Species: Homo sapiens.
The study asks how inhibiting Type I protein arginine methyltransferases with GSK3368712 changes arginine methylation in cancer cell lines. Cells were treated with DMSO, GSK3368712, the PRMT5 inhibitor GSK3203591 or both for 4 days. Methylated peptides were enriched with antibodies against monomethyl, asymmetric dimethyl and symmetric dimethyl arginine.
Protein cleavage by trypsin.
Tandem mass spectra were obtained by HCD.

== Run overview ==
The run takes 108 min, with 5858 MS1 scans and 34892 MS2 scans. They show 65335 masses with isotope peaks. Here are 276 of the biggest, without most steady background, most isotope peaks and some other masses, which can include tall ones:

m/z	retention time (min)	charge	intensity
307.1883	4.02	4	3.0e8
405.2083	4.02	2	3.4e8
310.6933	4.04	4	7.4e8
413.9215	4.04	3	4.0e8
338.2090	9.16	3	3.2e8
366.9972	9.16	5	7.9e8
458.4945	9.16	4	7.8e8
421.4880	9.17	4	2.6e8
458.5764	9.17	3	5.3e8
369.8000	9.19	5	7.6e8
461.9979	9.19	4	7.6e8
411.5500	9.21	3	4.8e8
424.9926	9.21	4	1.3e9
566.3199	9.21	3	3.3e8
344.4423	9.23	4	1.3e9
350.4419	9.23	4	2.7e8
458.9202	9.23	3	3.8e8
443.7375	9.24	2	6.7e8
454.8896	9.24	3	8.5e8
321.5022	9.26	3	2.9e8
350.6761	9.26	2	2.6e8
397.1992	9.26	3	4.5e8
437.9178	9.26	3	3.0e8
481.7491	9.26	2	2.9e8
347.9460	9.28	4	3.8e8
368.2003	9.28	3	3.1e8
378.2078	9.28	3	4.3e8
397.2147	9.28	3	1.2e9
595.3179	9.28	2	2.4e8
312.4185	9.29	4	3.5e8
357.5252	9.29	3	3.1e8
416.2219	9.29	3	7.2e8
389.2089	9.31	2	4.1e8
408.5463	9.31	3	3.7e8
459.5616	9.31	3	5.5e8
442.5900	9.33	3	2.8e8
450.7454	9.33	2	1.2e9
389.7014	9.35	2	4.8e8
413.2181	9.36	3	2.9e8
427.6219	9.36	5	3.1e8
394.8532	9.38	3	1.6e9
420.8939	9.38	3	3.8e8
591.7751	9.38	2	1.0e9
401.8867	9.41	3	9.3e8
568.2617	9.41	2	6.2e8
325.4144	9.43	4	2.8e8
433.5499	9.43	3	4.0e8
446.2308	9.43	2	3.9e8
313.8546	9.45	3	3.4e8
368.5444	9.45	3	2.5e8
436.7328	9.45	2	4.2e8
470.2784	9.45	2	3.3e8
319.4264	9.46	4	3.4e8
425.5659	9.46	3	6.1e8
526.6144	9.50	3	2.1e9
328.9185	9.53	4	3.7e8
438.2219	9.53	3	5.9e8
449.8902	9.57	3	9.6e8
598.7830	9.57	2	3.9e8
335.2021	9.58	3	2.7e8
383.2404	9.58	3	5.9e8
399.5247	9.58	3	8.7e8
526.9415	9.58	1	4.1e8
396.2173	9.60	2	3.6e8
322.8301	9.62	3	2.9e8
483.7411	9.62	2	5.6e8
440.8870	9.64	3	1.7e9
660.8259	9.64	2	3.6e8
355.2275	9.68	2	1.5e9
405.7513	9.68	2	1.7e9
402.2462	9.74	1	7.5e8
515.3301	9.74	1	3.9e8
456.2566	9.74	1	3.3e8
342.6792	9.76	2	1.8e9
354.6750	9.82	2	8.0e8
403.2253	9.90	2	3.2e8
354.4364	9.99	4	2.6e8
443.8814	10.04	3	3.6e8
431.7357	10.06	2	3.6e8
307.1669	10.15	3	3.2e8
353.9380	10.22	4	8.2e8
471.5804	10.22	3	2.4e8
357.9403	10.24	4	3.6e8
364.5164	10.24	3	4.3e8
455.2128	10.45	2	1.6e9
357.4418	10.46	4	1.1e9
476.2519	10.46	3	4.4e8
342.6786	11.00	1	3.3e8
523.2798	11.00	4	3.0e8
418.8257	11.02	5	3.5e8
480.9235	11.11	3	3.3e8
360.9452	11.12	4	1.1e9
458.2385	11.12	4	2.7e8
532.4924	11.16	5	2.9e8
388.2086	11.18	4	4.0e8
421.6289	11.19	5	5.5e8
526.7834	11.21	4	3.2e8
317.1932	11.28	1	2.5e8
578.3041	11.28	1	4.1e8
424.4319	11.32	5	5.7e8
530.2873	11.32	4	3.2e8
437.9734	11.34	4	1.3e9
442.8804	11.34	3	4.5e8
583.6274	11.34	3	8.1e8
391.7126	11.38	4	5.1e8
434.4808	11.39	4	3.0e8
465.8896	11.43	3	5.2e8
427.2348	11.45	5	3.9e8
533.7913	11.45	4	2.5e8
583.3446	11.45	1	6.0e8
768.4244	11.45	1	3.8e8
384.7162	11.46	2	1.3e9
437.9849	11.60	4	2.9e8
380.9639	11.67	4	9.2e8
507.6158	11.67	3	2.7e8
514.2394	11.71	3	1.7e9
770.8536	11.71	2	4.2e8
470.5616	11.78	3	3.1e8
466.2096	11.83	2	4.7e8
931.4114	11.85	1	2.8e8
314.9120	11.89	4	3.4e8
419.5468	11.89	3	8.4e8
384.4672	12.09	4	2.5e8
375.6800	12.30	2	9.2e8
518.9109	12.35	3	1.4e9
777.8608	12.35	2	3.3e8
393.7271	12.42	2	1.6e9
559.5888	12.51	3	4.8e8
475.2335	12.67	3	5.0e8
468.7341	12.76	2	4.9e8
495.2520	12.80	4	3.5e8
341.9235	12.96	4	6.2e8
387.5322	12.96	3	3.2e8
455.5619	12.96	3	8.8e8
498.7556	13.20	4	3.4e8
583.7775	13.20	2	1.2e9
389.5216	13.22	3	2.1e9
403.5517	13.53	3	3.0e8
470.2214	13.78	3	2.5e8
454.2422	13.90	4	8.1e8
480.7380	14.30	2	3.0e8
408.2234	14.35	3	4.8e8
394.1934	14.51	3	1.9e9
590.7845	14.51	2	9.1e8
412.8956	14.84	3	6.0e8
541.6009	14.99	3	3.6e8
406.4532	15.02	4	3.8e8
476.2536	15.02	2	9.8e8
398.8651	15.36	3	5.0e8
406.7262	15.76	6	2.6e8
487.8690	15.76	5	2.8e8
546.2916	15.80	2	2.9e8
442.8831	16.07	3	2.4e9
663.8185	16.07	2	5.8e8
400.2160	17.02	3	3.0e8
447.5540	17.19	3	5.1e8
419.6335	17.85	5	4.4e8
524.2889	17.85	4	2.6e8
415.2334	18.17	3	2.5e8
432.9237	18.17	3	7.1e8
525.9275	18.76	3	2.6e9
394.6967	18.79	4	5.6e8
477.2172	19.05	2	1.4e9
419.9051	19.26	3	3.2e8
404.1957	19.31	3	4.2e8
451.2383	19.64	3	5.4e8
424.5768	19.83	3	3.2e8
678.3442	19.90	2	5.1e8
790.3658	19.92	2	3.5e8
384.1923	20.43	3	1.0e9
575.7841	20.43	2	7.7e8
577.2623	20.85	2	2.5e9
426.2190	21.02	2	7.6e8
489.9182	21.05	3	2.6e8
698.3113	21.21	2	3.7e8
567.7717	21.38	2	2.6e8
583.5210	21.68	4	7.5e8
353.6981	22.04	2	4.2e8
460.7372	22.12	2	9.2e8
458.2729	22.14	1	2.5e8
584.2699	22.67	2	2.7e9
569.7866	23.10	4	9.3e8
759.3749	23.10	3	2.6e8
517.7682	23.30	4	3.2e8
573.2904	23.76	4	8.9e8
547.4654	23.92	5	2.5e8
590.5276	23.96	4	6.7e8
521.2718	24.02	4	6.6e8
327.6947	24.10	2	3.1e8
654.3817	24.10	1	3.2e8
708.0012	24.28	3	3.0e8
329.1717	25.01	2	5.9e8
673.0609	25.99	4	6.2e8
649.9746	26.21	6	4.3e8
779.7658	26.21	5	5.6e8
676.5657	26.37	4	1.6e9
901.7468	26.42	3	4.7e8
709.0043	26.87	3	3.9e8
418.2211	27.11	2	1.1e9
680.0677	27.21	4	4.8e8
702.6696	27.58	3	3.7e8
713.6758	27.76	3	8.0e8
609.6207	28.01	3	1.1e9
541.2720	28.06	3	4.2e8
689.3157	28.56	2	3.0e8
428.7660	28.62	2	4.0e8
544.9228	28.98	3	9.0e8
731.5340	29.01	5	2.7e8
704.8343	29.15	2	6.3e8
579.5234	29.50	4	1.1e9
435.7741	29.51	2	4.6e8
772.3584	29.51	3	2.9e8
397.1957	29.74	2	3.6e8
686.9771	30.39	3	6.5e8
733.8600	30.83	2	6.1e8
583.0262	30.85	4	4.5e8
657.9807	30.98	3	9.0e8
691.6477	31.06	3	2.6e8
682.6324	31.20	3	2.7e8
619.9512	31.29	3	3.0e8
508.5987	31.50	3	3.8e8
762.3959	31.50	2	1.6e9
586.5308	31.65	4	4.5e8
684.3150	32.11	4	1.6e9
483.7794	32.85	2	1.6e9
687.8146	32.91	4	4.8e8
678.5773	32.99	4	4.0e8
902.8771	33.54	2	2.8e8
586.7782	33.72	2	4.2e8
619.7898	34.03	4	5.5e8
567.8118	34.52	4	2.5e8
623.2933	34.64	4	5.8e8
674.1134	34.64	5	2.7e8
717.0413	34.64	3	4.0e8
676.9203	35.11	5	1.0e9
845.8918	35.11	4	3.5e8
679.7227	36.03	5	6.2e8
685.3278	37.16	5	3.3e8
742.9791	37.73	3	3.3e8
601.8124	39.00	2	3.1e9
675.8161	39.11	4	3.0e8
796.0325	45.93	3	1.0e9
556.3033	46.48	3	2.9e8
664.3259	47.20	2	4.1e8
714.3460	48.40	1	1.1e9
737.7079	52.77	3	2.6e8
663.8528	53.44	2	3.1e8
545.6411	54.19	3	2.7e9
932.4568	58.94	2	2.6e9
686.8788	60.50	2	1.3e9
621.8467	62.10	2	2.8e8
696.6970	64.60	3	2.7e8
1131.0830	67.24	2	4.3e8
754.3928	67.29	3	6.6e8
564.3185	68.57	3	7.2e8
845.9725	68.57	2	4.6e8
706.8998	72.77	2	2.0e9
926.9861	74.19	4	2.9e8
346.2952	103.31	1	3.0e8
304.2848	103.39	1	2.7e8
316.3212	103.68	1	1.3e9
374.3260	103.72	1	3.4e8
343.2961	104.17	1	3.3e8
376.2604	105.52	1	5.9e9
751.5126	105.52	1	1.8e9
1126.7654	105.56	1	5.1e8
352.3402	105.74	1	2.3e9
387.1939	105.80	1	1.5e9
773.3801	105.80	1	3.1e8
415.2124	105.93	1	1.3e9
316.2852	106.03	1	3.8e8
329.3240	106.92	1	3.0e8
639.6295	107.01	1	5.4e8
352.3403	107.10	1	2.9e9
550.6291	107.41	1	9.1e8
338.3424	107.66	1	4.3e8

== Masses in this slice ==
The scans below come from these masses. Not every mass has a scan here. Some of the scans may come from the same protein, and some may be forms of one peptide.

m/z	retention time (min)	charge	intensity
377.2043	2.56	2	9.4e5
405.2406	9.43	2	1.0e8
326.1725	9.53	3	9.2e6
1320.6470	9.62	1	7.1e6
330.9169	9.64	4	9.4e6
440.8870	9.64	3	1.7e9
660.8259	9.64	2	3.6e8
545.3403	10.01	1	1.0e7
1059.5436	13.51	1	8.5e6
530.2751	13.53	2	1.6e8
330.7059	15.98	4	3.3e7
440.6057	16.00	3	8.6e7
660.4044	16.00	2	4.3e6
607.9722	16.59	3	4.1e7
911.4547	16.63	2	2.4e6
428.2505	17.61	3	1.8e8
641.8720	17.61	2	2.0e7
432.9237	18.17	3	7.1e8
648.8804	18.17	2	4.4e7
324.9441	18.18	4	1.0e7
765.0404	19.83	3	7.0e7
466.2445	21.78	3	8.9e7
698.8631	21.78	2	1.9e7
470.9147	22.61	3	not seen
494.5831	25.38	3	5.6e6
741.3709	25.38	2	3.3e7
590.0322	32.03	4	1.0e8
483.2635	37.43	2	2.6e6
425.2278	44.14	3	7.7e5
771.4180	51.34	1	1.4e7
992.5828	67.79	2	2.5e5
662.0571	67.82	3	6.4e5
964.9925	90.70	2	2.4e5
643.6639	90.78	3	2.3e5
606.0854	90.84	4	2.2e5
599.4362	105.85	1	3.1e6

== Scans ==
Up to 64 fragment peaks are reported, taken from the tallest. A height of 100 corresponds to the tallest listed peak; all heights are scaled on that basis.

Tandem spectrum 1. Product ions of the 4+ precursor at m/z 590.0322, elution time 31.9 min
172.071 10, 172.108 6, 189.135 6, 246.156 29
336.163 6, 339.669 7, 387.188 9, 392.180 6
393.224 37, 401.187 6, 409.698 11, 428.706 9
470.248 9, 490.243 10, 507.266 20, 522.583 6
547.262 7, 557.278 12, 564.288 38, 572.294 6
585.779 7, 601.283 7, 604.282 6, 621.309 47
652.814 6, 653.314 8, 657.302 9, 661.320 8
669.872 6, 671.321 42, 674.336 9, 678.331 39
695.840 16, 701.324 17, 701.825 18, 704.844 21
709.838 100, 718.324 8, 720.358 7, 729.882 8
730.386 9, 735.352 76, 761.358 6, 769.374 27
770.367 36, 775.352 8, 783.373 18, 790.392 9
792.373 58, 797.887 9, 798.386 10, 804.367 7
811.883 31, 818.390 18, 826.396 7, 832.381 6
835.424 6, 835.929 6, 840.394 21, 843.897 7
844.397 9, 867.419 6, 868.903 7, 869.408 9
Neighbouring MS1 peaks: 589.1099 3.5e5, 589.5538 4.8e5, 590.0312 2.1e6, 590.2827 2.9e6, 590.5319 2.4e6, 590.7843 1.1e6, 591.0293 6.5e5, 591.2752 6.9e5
Ions assigned: no ion series assigned
First choice: no reliable match

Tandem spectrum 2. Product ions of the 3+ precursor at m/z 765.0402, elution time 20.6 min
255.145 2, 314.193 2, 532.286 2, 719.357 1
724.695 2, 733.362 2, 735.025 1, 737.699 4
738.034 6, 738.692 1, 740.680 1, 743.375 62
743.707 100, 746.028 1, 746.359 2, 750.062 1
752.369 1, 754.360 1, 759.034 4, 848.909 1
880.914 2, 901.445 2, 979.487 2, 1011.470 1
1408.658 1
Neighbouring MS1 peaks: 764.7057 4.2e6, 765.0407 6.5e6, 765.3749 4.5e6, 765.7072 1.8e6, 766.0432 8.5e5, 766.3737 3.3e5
Ions assigned: no ion series assigned
First choice: no peptide assigned

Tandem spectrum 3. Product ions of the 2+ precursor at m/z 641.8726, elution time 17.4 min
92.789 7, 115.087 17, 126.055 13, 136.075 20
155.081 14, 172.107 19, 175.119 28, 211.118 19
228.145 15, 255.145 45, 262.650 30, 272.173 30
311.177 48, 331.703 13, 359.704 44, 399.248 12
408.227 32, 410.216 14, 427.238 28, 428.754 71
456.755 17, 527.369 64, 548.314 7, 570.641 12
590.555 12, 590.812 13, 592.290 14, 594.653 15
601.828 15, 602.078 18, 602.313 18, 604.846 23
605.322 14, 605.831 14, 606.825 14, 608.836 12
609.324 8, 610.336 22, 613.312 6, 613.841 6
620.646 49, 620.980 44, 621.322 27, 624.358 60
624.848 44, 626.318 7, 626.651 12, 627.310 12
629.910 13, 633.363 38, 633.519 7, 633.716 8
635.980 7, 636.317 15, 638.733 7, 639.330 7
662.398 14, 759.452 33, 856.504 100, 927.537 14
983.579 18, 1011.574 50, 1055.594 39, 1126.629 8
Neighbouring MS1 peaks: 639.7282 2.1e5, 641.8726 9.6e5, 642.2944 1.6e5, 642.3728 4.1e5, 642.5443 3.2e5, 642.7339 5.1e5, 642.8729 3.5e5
Ions assigned:
175.119 y1
211.118 b2-NH3
228.145 b2
255.145 y2-NH3
262.650 b6²⁺
272.173 y2
311.177 b7²⁺
331.703 y6²⁺
359.704 b8²⁺
399.248 a5
408.227 b9²⁺
410.216 b5-NH3
427.238 b5
428.754 y8²⁺
456.755 b10²⁺
548.314 y5-NH3
604.846 y12-NH3²⁺
633.363 precursor-NH3²⁺
662.398 y6
759.452 y7
856.504 y8
927.537 y9
983.579 a11
1011.574 b11
1055.594 y11
First choice: GR[Methyl]GAAPPPPPVPR [very strong, 99%]
Protein: KH domain-containing, RNA-binding, signal transduction-associated protein 1 (KHDRBS1, Q07666)

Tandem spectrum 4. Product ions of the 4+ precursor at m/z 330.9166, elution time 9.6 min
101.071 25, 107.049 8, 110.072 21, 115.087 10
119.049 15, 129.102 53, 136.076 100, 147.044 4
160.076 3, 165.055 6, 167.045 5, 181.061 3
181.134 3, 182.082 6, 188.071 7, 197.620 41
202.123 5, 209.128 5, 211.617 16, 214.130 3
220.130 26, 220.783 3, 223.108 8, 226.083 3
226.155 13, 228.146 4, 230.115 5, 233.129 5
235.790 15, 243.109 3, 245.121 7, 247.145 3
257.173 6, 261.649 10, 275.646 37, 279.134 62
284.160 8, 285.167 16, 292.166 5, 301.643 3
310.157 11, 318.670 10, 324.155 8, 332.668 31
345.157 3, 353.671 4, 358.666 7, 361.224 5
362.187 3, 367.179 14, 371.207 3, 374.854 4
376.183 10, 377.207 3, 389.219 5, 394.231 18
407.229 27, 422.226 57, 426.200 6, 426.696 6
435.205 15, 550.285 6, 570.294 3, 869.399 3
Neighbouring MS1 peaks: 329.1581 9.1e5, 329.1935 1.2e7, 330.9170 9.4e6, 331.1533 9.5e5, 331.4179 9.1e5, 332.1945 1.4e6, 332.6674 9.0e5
Ions assigned:
101.071 imm(Q)
110.072 imm(H)
136.076 imm(Y)
182.082 y1
211.617 b4²⁺
226.155 int. KP
228.146 b2
243.109 int. QN
257.173 a3
275.646 b5²⁺
279.134 y2
285.167 b3
292.166 int. YK
324.155 b6-NH3²⁺
332.668 b6²⁺
367.179 b7-H2O²⁺
376.183 b7²⁺
389.219 y3-H2O
394.231 a4
407.229 y3
422.226 b4
550.285 b5
570.294 y4
First choice: R[Methyl]GGHQNSYKPY [very strong, 99%]
Protein: Heterogeneous nuclear ribonucleoprotein D0 (HNRNPD, Q14103)

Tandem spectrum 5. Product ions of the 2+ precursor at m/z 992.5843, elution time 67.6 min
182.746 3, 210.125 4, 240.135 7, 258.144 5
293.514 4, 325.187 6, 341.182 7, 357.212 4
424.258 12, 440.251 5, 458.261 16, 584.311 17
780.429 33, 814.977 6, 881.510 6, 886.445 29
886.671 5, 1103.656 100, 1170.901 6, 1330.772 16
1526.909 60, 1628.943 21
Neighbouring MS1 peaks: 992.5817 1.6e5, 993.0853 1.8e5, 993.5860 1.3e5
Ions assigned:
240.135 b3-H2O
258.144 b3
325.187 int. PVQ
357.212 b4
440.251 b5-H2O
458.261 b5
584.311 y5
780.429 y7
881.510 b9
1103.656 y10
1330.772 y12
1526.909 y14
First choice: GTVVTPVQVPLLPVPSQPR [strong, 90%]
Protein: RNA-binding protein 33 (RBM33, Q96EV2)

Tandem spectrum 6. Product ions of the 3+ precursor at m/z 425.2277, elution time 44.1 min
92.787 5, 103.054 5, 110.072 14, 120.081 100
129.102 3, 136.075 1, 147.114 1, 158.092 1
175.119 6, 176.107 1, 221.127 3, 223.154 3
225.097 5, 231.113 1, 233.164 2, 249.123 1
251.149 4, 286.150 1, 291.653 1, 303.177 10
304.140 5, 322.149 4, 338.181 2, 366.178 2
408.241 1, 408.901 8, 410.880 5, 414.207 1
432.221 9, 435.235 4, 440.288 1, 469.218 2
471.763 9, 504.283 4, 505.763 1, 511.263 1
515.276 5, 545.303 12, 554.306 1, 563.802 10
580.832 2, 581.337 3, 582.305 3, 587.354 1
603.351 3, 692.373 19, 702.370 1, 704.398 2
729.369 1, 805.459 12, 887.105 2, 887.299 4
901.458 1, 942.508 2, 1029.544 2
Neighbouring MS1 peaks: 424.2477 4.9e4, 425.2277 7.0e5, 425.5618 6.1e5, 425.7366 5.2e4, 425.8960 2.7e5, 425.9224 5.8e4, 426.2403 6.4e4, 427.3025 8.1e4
Ions assigned:
110.072 imm(H)
120.081 imm(F)
158.092 y1-NH3
175.119 y1
223.154 int. HL-CO
225.097 int. SH
251.149 int. HL
286.150 y2-NH3
291.653 b5²⁺
303.177 y2
304.140 int. PSH-H2O
322.149 int. PSH
338.181 y5-NH3²⁺
414.207 y3-H2O
432.221 y3
435.235 int. PSHL
469.218 b4
471.763 y7²⁺
515.276 y8²⁺
545.303 y4
554.306 a5
563.802 y9²⁺
582.305 b5
692.373 y5
729.369 b6
805.459 y6
942.508 y7
1029.544 y8
First choice: FPSHLFLEQR [very strong, 99%]
Protein: RNA-binding protein 33 (RBM33, Q96EV2)

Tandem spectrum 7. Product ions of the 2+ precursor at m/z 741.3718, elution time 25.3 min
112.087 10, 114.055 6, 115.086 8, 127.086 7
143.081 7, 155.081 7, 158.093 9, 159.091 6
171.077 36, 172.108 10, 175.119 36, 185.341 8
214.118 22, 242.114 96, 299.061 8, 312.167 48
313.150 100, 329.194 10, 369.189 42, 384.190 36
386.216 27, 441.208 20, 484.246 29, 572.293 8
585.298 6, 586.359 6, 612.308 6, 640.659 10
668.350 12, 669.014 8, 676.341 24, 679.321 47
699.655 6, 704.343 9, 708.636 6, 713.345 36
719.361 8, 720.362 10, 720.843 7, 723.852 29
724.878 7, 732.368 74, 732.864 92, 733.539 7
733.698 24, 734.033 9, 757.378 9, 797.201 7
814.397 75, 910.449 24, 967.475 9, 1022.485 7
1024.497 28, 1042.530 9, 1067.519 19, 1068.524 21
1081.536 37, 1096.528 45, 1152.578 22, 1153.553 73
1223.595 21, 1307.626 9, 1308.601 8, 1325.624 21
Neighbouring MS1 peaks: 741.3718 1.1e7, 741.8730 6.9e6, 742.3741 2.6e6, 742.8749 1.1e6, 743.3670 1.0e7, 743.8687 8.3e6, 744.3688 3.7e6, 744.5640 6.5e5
Ions assigned:
112.087 imm(R-NH3)
114.055 b1
127.086 int. GP-CO
143.081 a2
155.081 int. GP
158.093 y1-NH3
159.091 imm(W)
171.077 b2
175.119 y1
214.118 a3
242.114 b3
312.167 y3-NH3
313.150 b4
329.194 y3
369.189 y4-NH3
384.190 b5
386.216 y4
441.208 b6
484.246 y10-NH3²⁺
572.293 y5
585.298 y13²⁺
612.308 y14-NH3²⁺
668.350 b8
676.341 y16-NH3²⁺
732.368 precursor-H2O²⁺
732.864 precursor-NH3²⁺
757.378 y8
814.397 y9
910.449 b12
1081.536 y12-NH3
1096.528 b13
1153.553 b14
1223.595 y14-NH3
1307.626 b16
First choice: [Acetyl]-AGAAAGGR[Methyl]GGGAWGPGR [very strong, 99%]
Protein: Protein FAM117A (FAM117A, Q9C073)

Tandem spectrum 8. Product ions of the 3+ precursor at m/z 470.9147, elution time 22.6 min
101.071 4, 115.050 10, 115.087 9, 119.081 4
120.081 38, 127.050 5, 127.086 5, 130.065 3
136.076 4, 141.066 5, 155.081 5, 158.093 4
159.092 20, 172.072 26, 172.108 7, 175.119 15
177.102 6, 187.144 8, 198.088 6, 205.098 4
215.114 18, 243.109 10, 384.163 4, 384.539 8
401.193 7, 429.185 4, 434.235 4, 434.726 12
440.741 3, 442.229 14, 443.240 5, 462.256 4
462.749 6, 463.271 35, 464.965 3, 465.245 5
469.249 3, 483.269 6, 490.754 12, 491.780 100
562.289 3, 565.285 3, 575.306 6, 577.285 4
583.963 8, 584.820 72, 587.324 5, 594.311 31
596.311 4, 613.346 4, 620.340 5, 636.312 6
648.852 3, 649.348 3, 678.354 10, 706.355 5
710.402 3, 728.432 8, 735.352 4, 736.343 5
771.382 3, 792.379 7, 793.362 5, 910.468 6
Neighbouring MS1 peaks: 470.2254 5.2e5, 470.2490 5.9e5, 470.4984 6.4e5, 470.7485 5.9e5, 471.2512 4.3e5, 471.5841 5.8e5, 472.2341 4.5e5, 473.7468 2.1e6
Ions assigned:
115.050 b2
127.086 int. GP-CO
155.081 int. GP
158.093 y1-NH3
159.092 imm(W)
172.072 b3
175.119 y1
215.114 a4
243.109 b4
401.193 a5
429.185 b5
463.271 y10²⁺
465.245 precursor-NH3³⁺
483.269 y11-NH3²⁺
491.780 y11²⁺
584.820 y12²⁺
587.324 y7
620.340 y13²⁺
648.852 y14²⁺
649.348 y14²⁺ isotope
First choice: GGGAWGPGR[Dimethyl]GGAGGLR [weak, 40%]
Protein: Protein FAM117A (FAM117A, Q9C073), if the peptide is right

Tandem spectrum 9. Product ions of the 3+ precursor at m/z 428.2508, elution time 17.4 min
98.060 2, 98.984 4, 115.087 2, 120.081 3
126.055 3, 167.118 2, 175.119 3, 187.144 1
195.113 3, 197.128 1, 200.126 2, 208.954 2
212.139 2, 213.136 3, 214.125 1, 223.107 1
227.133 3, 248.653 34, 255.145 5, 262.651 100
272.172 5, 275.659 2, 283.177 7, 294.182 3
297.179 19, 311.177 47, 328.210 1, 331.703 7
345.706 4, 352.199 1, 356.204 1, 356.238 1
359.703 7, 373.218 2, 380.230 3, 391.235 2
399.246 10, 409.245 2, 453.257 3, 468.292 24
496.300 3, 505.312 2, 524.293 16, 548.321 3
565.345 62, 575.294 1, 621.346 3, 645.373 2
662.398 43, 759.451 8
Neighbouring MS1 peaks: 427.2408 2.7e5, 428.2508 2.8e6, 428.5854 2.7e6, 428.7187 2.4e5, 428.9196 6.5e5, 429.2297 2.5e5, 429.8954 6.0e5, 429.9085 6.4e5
The same neutral mass as scan 3, in a different charge state and at about the same time. Shared peaks include that scan's b6²⁺, b7²⁺, b8²⁺, y1, y2, y6, y6²⁺ and y7.
Ions assigned:
167.118 int. PP-CO
175.119 y1
195.113 int. PP
197.128 int. PV
214.125 b5²⁺
255.145 y2-NH3
262.651 b6²⁺
272.172 y2
283.177 y5²⁺
294.182 int. PPV
311.177 b7²⁺
328.210 a4
331.703 y6²⁺
356.204 b4
359.703 b8²⁺
380.230 y7²⁺
391.235 int. PPPV
409.245 y12³⁺
468.292 y4
496.300 a6
524.293 b6
548.321 y5-NH3
565.345 y5
621.346 b7
645.373 y6-NH3
662.398 y6
759.451 y7
First choice: GR[Methyl]GAAPPPPPVPR [very strong, 99%]
Protein: KH domain-containing, RNA-binding, signal transduction-associated protein 1 (KHDRBS1, Q07666)

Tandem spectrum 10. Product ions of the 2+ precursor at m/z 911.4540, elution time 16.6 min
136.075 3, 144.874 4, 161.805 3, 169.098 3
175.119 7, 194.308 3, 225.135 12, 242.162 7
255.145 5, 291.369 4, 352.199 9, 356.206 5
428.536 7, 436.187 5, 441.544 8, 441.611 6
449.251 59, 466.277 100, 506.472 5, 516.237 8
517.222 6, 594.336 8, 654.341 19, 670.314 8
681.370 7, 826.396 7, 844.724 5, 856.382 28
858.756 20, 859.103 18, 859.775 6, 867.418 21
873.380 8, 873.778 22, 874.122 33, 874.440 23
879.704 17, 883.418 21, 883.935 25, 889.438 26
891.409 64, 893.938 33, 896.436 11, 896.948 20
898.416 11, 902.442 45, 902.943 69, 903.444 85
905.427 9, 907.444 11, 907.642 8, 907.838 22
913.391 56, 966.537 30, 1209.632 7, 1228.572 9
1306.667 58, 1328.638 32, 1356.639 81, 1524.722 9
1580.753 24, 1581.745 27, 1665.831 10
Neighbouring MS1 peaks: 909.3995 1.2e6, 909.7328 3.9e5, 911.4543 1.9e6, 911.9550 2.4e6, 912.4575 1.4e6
Ions assigned:
175.119 y1
225.135 b2-NH3
242.162 b2
255.145 y2-NH3
352.199 y3-NH3
356.206 b4
449.251 y4-NH3
466.277 y4
516.237 b5
594.336 y5
670.314 b7
681.370 y6
856.382 b9
867.418 y17-NH3²⁺
902.442 precursor-H2O²⁺
902.943 precursor-NH3²⁺
903.444 precursor-NH3²⁺ isotope
966.537 y9
1209.632 y12
1228.572 b13
1306.667 y13
1328.638 a14
1356.639 b14
1580.753 y16
1581.745 y16 isotope
First choice: AR[Methyl]GGC[Carbamidomethyl]PGGEATLSQPPPR [very strong, 99%]
Protein: Transcription factor BTF3 (BTF3, P20290)

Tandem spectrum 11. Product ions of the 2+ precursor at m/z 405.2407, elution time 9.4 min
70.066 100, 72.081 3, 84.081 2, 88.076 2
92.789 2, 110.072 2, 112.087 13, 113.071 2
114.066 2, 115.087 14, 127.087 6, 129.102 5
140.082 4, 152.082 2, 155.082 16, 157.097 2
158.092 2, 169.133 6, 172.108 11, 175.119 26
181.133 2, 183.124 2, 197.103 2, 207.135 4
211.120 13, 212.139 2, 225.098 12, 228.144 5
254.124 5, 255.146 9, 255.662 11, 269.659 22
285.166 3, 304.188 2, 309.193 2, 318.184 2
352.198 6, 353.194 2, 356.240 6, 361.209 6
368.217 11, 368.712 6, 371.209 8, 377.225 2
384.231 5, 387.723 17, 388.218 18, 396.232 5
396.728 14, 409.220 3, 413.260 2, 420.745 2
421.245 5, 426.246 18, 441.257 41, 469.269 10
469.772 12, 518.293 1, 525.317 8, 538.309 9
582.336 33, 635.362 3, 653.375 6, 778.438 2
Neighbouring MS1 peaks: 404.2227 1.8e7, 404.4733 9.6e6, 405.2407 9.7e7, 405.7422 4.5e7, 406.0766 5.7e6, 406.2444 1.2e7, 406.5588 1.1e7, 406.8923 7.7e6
Ions assigned:
70.066 imm(P)
72.081 imm(V)
112.087 imm(R-NH3)
127.087 int. GP-CO
129.102 int. GV-CO
155.082 int. GP
157.097 int. GV
158.092 y1-NH3
175.119 y1
211.120 b2-NH3
228.144 b2
255.146 y2-NH3
269.659 b6²⁺
285.166 b3
318.184 b7²⁺
352.198 y3-NH3
356.240 a4
368.217 y7-NH3²⁺
384.231 b4
396.232 precursor-H2O²⁺
396.728 precursor-NH3²⁺
409.220 y4-NH3
413.260 a5
426.246 y4
441.257 b5
525.317 y5
538.309 b6
582.336 y6
635.362 b7
First choice: GR[Methyl]GVGPPR [very strong, 99%]
Protein: KH domain-containing, RNA-binding, signal transduction-associated protein 1 (KHDRBS1, Q07666)

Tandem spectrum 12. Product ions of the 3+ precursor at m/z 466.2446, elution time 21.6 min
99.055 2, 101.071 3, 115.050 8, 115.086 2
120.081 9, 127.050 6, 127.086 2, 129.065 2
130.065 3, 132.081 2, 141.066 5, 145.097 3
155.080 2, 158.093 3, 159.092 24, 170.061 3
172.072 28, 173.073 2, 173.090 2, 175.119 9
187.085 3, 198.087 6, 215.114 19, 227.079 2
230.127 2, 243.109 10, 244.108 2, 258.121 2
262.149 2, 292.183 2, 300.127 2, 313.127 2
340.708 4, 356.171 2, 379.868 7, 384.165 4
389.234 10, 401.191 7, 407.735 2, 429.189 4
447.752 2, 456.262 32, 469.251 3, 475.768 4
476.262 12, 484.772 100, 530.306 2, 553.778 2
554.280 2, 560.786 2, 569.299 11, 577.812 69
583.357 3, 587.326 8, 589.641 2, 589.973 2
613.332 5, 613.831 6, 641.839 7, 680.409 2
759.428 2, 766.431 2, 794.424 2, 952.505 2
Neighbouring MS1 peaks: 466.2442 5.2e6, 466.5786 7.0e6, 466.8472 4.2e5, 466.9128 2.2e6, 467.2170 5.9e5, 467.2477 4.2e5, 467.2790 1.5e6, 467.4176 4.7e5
Ions assigned:
101.071 int. GA-CO
115.050 b2
127.086 int. GP-CO
129.065 int. GA
155.080 int. GP
158.093 y1-NH3
159.092 imm(W)
172.072 b3
173.073 b3 isotope
175.119 y1
215.114 a4
230.127 int. AW-CO
243.109 b4
244.108 int. WG
258.121 int. AW
401.191 a5
407.735 y9²⁺
429.189 b5
447.752 y10-NH3²⁺
456.262 y10²⁺
476.262 y11-NH3²⁺
484.772 y11²⁺
530.306 y6
569.299 y12-NH3²⁺
577.812 y12²⁺
587.326 y7
613.332 y13²⁺
613.831 y13²⁺ isotope
641.839 y14²⁺
First choice: GGGAWGPGR[Methyl]GGAGGLR [very strong, 99%]
Protein: Protein FAM117A (FAM117A, Q9C073)

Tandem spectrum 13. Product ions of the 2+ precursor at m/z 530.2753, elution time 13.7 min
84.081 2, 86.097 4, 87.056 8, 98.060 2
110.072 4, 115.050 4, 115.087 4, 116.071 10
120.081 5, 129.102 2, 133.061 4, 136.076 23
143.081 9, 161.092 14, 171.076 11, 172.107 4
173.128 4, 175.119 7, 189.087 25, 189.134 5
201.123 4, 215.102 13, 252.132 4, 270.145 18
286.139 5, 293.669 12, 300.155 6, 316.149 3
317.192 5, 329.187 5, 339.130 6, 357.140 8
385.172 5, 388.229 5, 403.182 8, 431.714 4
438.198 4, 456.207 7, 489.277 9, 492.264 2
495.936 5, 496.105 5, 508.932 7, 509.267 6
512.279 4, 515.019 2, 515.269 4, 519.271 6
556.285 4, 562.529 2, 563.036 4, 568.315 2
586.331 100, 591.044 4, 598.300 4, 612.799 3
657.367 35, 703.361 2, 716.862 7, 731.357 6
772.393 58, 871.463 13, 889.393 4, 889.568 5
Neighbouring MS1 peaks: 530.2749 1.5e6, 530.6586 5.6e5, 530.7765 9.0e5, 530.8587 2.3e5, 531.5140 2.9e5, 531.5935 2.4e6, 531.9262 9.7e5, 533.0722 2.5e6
Ions assigned:
115.087 int. AA-CO
143.081 int. AA
161.092 a2
171.076 b2-H2O
172.107 y1-NH3
173.128 int. TV-CO
189.087 b2
189.134 y1
201.123 int. TV
215.102 int. VD
270.145 b3-H2O
286.139 int. VDA
293.669 y6²⁺
316.149 int. TVD
317.192 y3
329.187 y7²⁺
385.172 b4-H2O
388.229 y4
403.182 b4
456.207 b5-H2O
489.277 y5
568.315 y6-H2O
586.331 y6
657.367 y7
772.393 y8
871.463 y9
First choice: STVDAPTAAGR[Methyl] [very strong, 99%]
Protein: T-complex protein 1 subunit eta (CCT7, Q99832)

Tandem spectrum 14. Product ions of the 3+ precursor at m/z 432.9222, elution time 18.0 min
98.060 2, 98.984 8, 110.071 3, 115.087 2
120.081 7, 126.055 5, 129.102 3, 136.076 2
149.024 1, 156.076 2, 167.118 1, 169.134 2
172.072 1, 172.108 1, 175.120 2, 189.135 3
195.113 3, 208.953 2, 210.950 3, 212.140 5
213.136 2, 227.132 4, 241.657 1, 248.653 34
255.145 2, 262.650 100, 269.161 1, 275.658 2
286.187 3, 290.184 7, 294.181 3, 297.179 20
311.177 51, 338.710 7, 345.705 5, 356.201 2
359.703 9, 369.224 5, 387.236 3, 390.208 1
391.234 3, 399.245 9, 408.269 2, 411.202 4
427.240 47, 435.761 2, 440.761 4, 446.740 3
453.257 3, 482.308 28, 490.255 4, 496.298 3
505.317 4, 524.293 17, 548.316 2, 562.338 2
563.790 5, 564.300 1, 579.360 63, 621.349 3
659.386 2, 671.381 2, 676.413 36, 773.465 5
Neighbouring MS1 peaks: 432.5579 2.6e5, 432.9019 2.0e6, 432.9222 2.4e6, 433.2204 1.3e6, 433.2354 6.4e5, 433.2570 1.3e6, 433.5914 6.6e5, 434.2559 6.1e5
Compared with scan 3, the neutral mass is about 14.01 Da heavier. Recurring here: that scan's b5, b6²⁺, b7²⁺ and b8²⁺. Moved by the same mass, divided by the ion's charge: that scan's y1 to 189.135, y2 to 286.187, y6 to 676.413, y6²⁺ to 338.710, y7 to 773.465.
Ions assigned:
167.118 int. PP-CO
172.108 y1-NH3
189.135 y1
195.113 int. PP
241.657 y4²⁺
262.650 b6²⁺
269.161 y2-NH3
286.187 y2
290.184 y5²⁺
294.181 int. PPV
311.177 b7²⁺
338.710 y6²⁺
356.201 b4
359.703 b8²⁺
387.236 y7²⁺
391.234 int. PPPV
399.245 a5
427.240 b5
435.761 y8²⁺
482.308 y4
496.298 a6
524.293 b6
562.338 y5-NH3
579.360 y5
621.349 b7
659.386 y6-NH3
676.413 y6
773.465 y7
First choice: GR[Methyl]GAAPPPPPVPR[Methyl] [strong, 85%]
Protein: KH domain-containing, RNA-binding, signal transduction-associated protein 1 (KHDRBS1, Q07666)

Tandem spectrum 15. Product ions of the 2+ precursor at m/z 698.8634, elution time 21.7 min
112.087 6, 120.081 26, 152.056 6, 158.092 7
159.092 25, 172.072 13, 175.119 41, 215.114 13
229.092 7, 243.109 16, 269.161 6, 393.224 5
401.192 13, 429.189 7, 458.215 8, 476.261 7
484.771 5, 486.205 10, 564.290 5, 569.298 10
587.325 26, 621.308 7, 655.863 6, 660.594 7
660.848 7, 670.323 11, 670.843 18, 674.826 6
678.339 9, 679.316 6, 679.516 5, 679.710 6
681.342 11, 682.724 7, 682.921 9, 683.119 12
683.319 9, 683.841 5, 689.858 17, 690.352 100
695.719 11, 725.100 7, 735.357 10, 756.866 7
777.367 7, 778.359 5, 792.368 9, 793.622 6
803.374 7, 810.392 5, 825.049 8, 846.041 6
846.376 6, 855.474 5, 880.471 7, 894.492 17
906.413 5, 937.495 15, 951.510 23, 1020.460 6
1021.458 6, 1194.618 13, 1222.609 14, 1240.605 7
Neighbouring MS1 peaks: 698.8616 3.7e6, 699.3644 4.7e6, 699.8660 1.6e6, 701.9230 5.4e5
The same neutral mass as scan 12, in a different charge state and at about the same time. Recurring here: that scan's b3, b4, b5, y1, y7 and y11²⁺.
Ions assigned:
112.087 imm(R-NH3)
158.092 y1-NH3
159.092 imm(W)
172.072 b3
175.119 y1
215.114 a4
243.109 b4
401.192 a5
429.189 b5
458.215 a6
476.261 y11-NH3²⁺
484.771 y11²⁺
486.205 b6
569.298 y12-NH3²⁺
587.325 y7
689.858 precursor-H2O²⁺
690.352 precursor-NH3²⁺
810.392 b9
894.492 y10-NH3
951.510 y11-NH3
1194.618 a15
1222.609 b15
First choice: GGGAWGPGR[Methyl]GGAGGLR [strong, 90%]
Protein: Protein FAM117A (FAM117A, Q9C073)

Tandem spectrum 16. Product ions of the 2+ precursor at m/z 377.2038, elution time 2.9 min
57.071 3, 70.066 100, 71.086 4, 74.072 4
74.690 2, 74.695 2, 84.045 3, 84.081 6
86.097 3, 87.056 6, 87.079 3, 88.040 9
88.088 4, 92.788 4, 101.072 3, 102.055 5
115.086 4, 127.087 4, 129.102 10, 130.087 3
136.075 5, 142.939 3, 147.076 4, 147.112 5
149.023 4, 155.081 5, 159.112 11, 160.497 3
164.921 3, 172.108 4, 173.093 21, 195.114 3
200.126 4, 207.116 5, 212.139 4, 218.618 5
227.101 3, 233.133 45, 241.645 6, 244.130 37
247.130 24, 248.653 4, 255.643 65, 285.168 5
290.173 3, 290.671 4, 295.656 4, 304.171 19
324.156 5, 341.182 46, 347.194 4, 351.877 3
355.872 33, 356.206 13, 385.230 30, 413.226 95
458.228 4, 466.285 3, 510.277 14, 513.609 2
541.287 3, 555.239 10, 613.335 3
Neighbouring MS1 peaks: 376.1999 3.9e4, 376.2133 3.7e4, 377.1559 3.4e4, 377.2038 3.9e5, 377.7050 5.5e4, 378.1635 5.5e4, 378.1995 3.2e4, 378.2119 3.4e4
Ions assigned:
70.066 imm(P)
84.045 imm(Q-NH3)
101.072 imm(Q)
147.076 y1
195.114 int. PP
207.116 b4²⁺
227.101 y2-NH3
244.130 y2
247.130 b5-NH3²⁺
255.643 b5²⁺
285.168 b3
295.656 b6-NH3²⁺
304.171 b6²⁺
324.156 y3-NH3
341.182 y3
356.206 int. R[Methyl]GQ
385.230 a4
413.226 b4
510.277 b5
First choice: GR[Methyl]GQPPQ [strong, 85%]
Protein: Small ribosomal subunit protein eS10 (RPS10, P46783) (or a close relative)

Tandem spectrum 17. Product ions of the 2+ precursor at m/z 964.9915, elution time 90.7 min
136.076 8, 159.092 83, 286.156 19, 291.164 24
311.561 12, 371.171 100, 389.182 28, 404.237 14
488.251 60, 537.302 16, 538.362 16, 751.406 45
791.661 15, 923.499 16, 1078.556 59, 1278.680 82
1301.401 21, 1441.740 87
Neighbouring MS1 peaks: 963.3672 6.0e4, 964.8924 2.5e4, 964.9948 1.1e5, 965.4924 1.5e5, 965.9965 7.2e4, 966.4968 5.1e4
Ions assigned:
136.076 imm(Y)
159.092 imm(W)
286.156 int. WV
291.164 y3
371.171 b3-H2O
389.182 b3
488.251 b4
751.406 y7
1078.556 y10
1278.680 y12
1441.740 y13
First choice: TTWVYSINNVLM[Oxidation]SLSGK [strong, 90%]
Protein: Mitogen-activated protein kinase kinase kinase kinase 1 (MAP4K1, Q92918)

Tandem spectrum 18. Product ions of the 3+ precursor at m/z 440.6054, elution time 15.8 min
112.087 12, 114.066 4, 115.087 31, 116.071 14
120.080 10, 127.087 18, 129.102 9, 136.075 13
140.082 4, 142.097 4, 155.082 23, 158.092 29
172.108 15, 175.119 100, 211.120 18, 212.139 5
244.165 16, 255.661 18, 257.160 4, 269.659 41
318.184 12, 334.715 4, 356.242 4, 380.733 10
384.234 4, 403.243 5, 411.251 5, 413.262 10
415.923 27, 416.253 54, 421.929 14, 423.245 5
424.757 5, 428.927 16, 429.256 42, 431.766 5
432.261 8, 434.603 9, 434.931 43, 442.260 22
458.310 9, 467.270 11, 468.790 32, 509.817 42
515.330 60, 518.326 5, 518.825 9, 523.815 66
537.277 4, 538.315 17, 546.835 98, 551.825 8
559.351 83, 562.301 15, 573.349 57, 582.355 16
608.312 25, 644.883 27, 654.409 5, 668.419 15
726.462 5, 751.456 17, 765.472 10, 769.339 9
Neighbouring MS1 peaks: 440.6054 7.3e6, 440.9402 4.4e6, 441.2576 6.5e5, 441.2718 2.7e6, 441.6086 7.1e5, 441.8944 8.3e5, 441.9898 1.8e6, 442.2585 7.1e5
Compared with scan 11, this peptide measures about 510.33 Da heavier. The peaks in common include scan 11's b4, b6, b6²⁺, b7²⁺ and y1.
Ions assigned:
112.087 imm(R-NH3)
127.087 int. GP-CO
155.082 int. GP
158.092 y1-NH3
175.119 y1
211.120 b2-NH3
257.160 y2-NH3
269.659 b6²⁺
318.184 b7²⁺
334.715 y6-NH3²⁺
356.242 a4
384.234 b4
403.243 b8²⁺
423.245 b5-H2O
431.766 y8-NH3²⁺
434.603 precursor-H2O³⁺
434.931 precursor-NH3³⁺
458.310 y4
467.270 b10²⁺
468.790 y9²⁺
509.817 y10-NH3²⁺
515.330 y5
518.326 y10²⁺
523.815 b11²⁺
538.315 b6
546.835 y11²⁺
573.349 b12²⁺
668.419 y6-NH3
765.472 y7-NH3
First choice: GR[Methyl]GVGPPR[Methyl]GALVR [strong, 90%]
Protein: KH domain-containing, RNA-binding, signal transduction-associated protein 1 (KHDRBS1, Q07666)

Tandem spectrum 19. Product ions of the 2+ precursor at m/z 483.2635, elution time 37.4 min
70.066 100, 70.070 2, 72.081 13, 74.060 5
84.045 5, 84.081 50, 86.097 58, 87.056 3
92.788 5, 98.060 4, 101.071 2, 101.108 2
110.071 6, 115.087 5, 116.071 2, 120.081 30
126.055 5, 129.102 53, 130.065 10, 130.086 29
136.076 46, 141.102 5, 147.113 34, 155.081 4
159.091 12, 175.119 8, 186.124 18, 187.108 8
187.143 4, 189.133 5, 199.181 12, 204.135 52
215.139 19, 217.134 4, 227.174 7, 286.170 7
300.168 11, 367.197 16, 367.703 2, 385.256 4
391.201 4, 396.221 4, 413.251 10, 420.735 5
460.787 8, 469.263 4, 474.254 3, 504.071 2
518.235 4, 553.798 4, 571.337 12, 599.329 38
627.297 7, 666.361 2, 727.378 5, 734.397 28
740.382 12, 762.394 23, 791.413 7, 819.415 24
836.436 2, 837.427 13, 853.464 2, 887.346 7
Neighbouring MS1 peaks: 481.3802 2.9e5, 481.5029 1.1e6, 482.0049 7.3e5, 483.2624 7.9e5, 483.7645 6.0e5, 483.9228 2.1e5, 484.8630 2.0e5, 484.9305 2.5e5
Ions assigned:
84.081 imm(K-NH3)
86.097 imm(L/I)
101.108 imm(K)
129.102 y1-H2O
130.086 y1-NH3
136.076 imm(Y)
147.113 y1
159.091 imm(W)
186.124 y2-H2O
187.108 y2-NH3
204.135 y2
300.168 b2
367.197 y3
385.256 a3
396.221 b3-NH3
413.251 b3
474.254 precursor-H2O²⁺
571.337 a4
599.329 b4
666.361 y5
734.397 a5
762.394 b5
819.415 b6
First choice: [Acetyl]-SR[Methyl]LWYGK [very strong, 98%]
Protein: Isoform 4 of Oxidation resistance protein 1 (OXR1, Q8N573-4) (or a close relative)

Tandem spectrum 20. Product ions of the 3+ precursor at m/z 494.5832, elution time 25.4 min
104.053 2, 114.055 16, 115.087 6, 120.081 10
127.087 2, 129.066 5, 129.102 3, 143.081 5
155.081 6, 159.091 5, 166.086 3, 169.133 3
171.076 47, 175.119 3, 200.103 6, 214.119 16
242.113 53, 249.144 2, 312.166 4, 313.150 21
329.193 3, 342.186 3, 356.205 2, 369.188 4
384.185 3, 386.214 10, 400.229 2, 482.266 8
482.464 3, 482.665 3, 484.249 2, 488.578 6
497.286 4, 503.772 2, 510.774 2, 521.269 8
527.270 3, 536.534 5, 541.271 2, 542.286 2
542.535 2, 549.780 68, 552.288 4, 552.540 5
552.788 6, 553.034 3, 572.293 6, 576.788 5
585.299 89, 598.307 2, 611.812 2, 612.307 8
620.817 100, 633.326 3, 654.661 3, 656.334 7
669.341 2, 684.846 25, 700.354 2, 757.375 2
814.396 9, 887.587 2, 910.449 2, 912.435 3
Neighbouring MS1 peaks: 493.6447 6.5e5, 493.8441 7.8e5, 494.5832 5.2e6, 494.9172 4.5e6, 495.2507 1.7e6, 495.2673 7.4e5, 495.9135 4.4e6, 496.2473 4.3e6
The same neutral mass as scan 7, in a different charge state and at about the same time. The peaks in common include that scan's b12, y1, y3, y4, y5, y8, y9 and y13²⁺.
Ions assigned:
114.055 b1
127.087 int. GP-CO
129.066 int. GA
143.081 a2
155.081 int. GP
159.091 imm(W)
171.076 b2
175.119 y1
200.103 int. GAA
214.119 a3
242.113 b3
312.166 y3-NH3
313.150 b4
329.193 y3
342.186 int. GGR[Methyl]G
356.205 int. AGGR[Methyl]
369.188 y4-NH3
384.185 b5
386.214 y4
484.249 y10-NH3²⁺
488.578 precursor-H2O³⁺
521.269 y11²⁺
541.271 y12-NH3²⁺
549.780 y12²⁺
572.293 y5
576.788 y13-NH3²⁺
585.299 y13²⁺
612.307 y14-NH3²⁺
620.817 y14²⁺
656.334 y15²⁺
684.846 y16²⁺
700.354 y7
757.375 y8
814.396 y9
910.449 b12
First choice: [Acetyl]-AGAAAGGR[Methyl]GGGAWGPGR [very strong, 99%]
Protein: Protein FAM117A (FAM117A, Q9C073)

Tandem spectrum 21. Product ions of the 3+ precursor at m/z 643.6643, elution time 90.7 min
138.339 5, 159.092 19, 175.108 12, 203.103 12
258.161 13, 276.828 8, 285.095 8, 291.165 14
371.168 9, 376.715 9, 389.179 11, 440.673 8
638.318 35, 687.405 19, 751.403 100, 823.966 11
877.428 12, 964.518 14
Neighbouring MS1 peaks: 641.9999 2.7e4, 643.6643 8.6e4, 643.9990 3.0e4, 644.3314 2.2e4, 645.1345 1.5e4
The same neutral mass as scan 17, in a different charge state and at about the same time. Shared peaks include scan 17's b3, y3 and y7.
Ions assigned:
159.092 imm(W)
175.108 a2
203.103 b2
291.165 y3
371.168 b3-H2O
389.179 b3
638.318 y6
687.405 y7-CH4SO
751.403 y7
964.518 y9
First choice: TTWVYSINNVLM[Oxidation]SLSGK [strong, 90%]
Protein: Mitogen-activated protein kinase kinase kinase kinase 1 (MAP4K1, Q92918)

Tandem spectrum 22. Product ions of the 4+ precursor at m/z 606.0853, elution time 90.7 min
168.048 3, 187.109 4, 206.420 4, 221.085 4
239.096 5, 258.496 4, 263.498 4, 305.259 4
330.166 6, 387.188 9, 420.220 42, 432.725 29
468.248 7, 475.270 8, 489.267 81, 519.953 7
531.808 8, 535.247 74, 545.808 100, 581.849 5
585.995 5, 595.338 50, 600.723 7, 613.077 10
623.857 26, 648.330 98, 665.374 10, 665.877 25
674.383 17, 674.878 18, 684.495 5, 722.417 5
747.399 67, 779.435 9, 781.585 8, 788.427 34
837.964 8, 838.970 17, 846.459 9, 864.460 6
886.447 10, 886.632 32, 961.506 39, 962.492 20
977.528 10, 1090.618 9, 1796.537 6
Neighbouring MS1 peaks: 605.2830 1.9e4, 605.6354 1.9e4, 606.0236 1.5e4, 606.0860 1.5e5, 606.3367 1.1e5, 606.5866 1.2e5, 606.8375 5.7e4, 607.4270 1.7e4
Ions assigned:
330.166 int. TLD
387.188 int. GTLD
420.220 y4
432.725 b10²⁺
489.267 b11²⁺
535.247 y5
545.808 b12²⁺
595.338 b13²⁺
623.857 b14²⁺
648.330 y6
665.374 b15-H2O²⁺
665.877 b15-NH3²⁺
674.383 b15²⁺
674.878 b15²⁺ isotope
722.417 b16-NH3²⁺
747.399 y7
779.435 y15²⁺
788.427 b17²⁺
837.964 b18²⁺
846.459 y8
864.460 b10
961.506 y9
977.528 b11
1090.618 b12
First choice: GHGR[Methyl]GGGLTGLLVGTLDVVLDSSAR [very strong, 99%]
Protein: TBC1 domain family member 9B (TBC1D9B, Q66K14)

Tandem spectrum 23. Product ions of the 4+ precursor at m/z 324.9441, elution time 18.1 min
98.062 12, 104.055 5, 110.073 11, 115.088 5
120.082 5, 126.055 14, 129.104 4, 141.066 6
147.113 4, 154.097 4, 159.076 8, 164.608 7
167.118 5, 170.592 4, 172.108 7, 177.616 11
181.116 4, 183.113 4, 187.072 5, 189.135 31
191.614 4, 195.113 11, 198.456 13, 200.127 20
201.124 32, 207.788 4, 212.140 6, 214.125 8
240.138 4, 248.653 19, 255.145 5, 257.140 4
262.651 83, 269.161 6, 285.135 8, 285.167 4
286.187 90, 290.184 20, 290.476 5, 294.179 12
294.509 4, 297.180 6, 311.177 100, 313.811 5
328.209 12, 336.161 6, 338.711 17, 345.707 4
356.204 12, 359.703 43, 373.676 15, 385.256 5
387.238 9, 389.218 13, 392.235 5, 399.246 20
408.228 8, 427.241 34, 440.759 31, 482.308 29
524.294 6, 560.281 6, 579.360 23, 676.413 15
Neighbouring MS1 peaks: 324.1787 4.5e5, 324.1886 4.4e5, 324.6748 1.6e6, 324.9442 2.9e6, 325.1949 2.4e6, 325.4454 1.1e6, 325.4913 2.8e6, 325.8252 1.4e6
Same neutral mass as scan 14, at another charge and at about the same time. Recurring here: scan 14's y1, y2, y4, y5, y5²⁺, y6, y6²⁺ and y7²⁺.
Ions assigned:
167.118 int. PP-CO
172.108 y1-NH3
189.135 y1
195.113 int. PP
214.125 b5²⁺
262.651 b6²⁺
269.161 y2-NH3
285.167 b3
286.187 y2
290.184 y5²⁺
294.179 int. PPV
311.177 b7²⁺
328.209 a4
338.711 y6²⁺
356.204 b4
359.703 b8²⁺
385.256 y3
387.238 y7²⁺
389.218 int. PPPP
399.246 a5
408.228 b9²⁺
427.241 b5
482.308 y4
524.294 b6
579.360 y5
676.413 y6
First choice: GR[Methyl]GAAPPPPPVPR[Methyl] [strong, 85%]
Protein: KH domain-containing, RNA-binding, signal transduction-associated protein 1 (KHDRBS1, Q07666)

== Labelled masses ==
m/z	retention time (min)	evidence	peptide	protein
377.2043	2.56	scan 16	GR[Methyl]GQPPQ	RPS10 (or a close relative)
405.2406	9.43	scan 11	GR[Methyl]GVGPPR	KHDRBS1
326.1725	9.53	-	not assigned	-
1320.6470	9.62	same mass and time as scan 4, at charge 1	R[Methyl]GGHQNSYKPY	HNRNPD
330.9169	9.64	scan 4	R[Methyl]GGHQNSYKPY	HNRNPD
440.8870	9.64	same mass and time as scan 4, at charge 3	R[Methyl]GGHQNSYKPY	HNRNPD
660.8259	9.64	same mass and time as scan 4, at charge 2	R[Methyl]GGHQNSYKPY	HNRNPD
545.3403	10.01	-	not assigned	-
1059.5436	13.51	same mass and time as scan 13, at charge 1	STVDAPTAAGR[Methyl]	CCT7
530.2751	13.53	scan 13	STVDAPTAAGR[Methyl]	CCT7
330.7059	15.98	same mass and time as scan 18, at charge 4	GR[Methyl]GVGPPR[Methyl]GALVR	KHDRBS1
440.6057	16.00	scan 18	GR[Methyl]GVGPPR[Methyl]GALVR	KHDRBS1
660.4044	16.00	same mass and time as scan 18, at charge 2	GR[Methyl]GVGPPR[Methyl]GALVR	KHDRBS1
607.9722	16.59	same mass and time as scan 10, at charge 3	AR[Methyl]GGC[Carbamidomethyl]PGGEATLSQPPPR	BTF3
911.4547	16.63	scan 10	AR[Methyl]GGC[Carbamidomethyl]PGGEATLSQPPPR	BTF3
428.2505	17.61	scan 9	GR[Methyl]GAAPPPPPVPR	KHDRBS1
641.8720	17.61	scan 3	GR[Methyl]GAAPPPPPVPR	KHDRBS1
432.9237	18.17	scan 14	GR[Methyl]GAAPPPPPVPR[Methyl]	KHDRBS1
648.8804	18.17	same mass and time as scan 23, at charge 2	GR[Methyl]GAAPPPPPVPR[Methyl]	KHDRBS1
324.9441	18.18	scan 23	GR[Methyl]GAAPPPPPVPR[Methyl]	KHDRBS1
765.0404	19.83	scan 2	not assigned	-
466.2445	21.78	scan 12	GGGAWGPGR[Methyl]GGAGGLR	FAM117A
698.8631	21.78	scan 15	GGGAWGPGR[Methyl]GGAGGLR	FAM117A
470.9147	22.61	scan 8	GGGAWGPGR[Dimethyl]GGAGGLR (only a guess)	FAM117A, if the peptide is right
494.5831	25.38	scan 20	[Acetyl]-AGAAAGGR[Methyl]GGGAWGPGR	FAM117A
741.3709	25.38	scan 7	[Acetyl]-AGAAAGGR[Methyl]GGGAWGPGR	FAM117A
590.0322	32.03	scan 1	not assigned	-
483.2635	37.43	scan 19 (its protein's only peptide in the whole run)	[Acetyl]-SR[Methyl]LWYGK	OXR1 (or a close relative) (rests on one peptide)
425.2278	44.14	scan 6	FPSHLFLEQR	RBM33
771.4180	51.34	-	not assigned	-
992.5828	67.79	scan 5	GTVVTPVQVPLLPVPSQPR	RBM33
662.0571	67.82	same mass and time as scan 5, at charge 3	GTVVTPVQVPLLPVPSQPR	RBM33
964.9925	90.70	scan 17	TTWVYSINNVLM[Oxidation]SLSGK	MAP4K1
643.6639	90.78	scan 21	TTWVYSINNVLM[Oxidation]SLSGK	MAP4K1
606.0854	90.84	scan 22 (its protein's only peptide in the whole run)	GHGR[Methyl]GGGLTGLLVGTLDVVLDSSAR	TBC1D9B (rests on one peptide)
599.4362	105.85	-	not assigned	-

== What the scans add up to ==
- Scans 3, 9, 11, 14, 18 and 23: 3 peptides of KH domain-containing, RNA-binding, signal transduction-associated protein 1 (KHDRBS1, Q07666). These scans cover residues 290-315 of its 443 residues.
- Scans 5 and 6: 2 peptides of RNA-binding protein 33 (RBM33, Q96EV2). These scans cover residues 393-411 and 471-480 of its 1170 residues.
- Scans 7, 12, 15 and 20: 2 peptides of Protein FAM117A (FAM117A, Q9C073). These scans cover residues 2-25 of its 453 residues. Scan 8 may belong here too.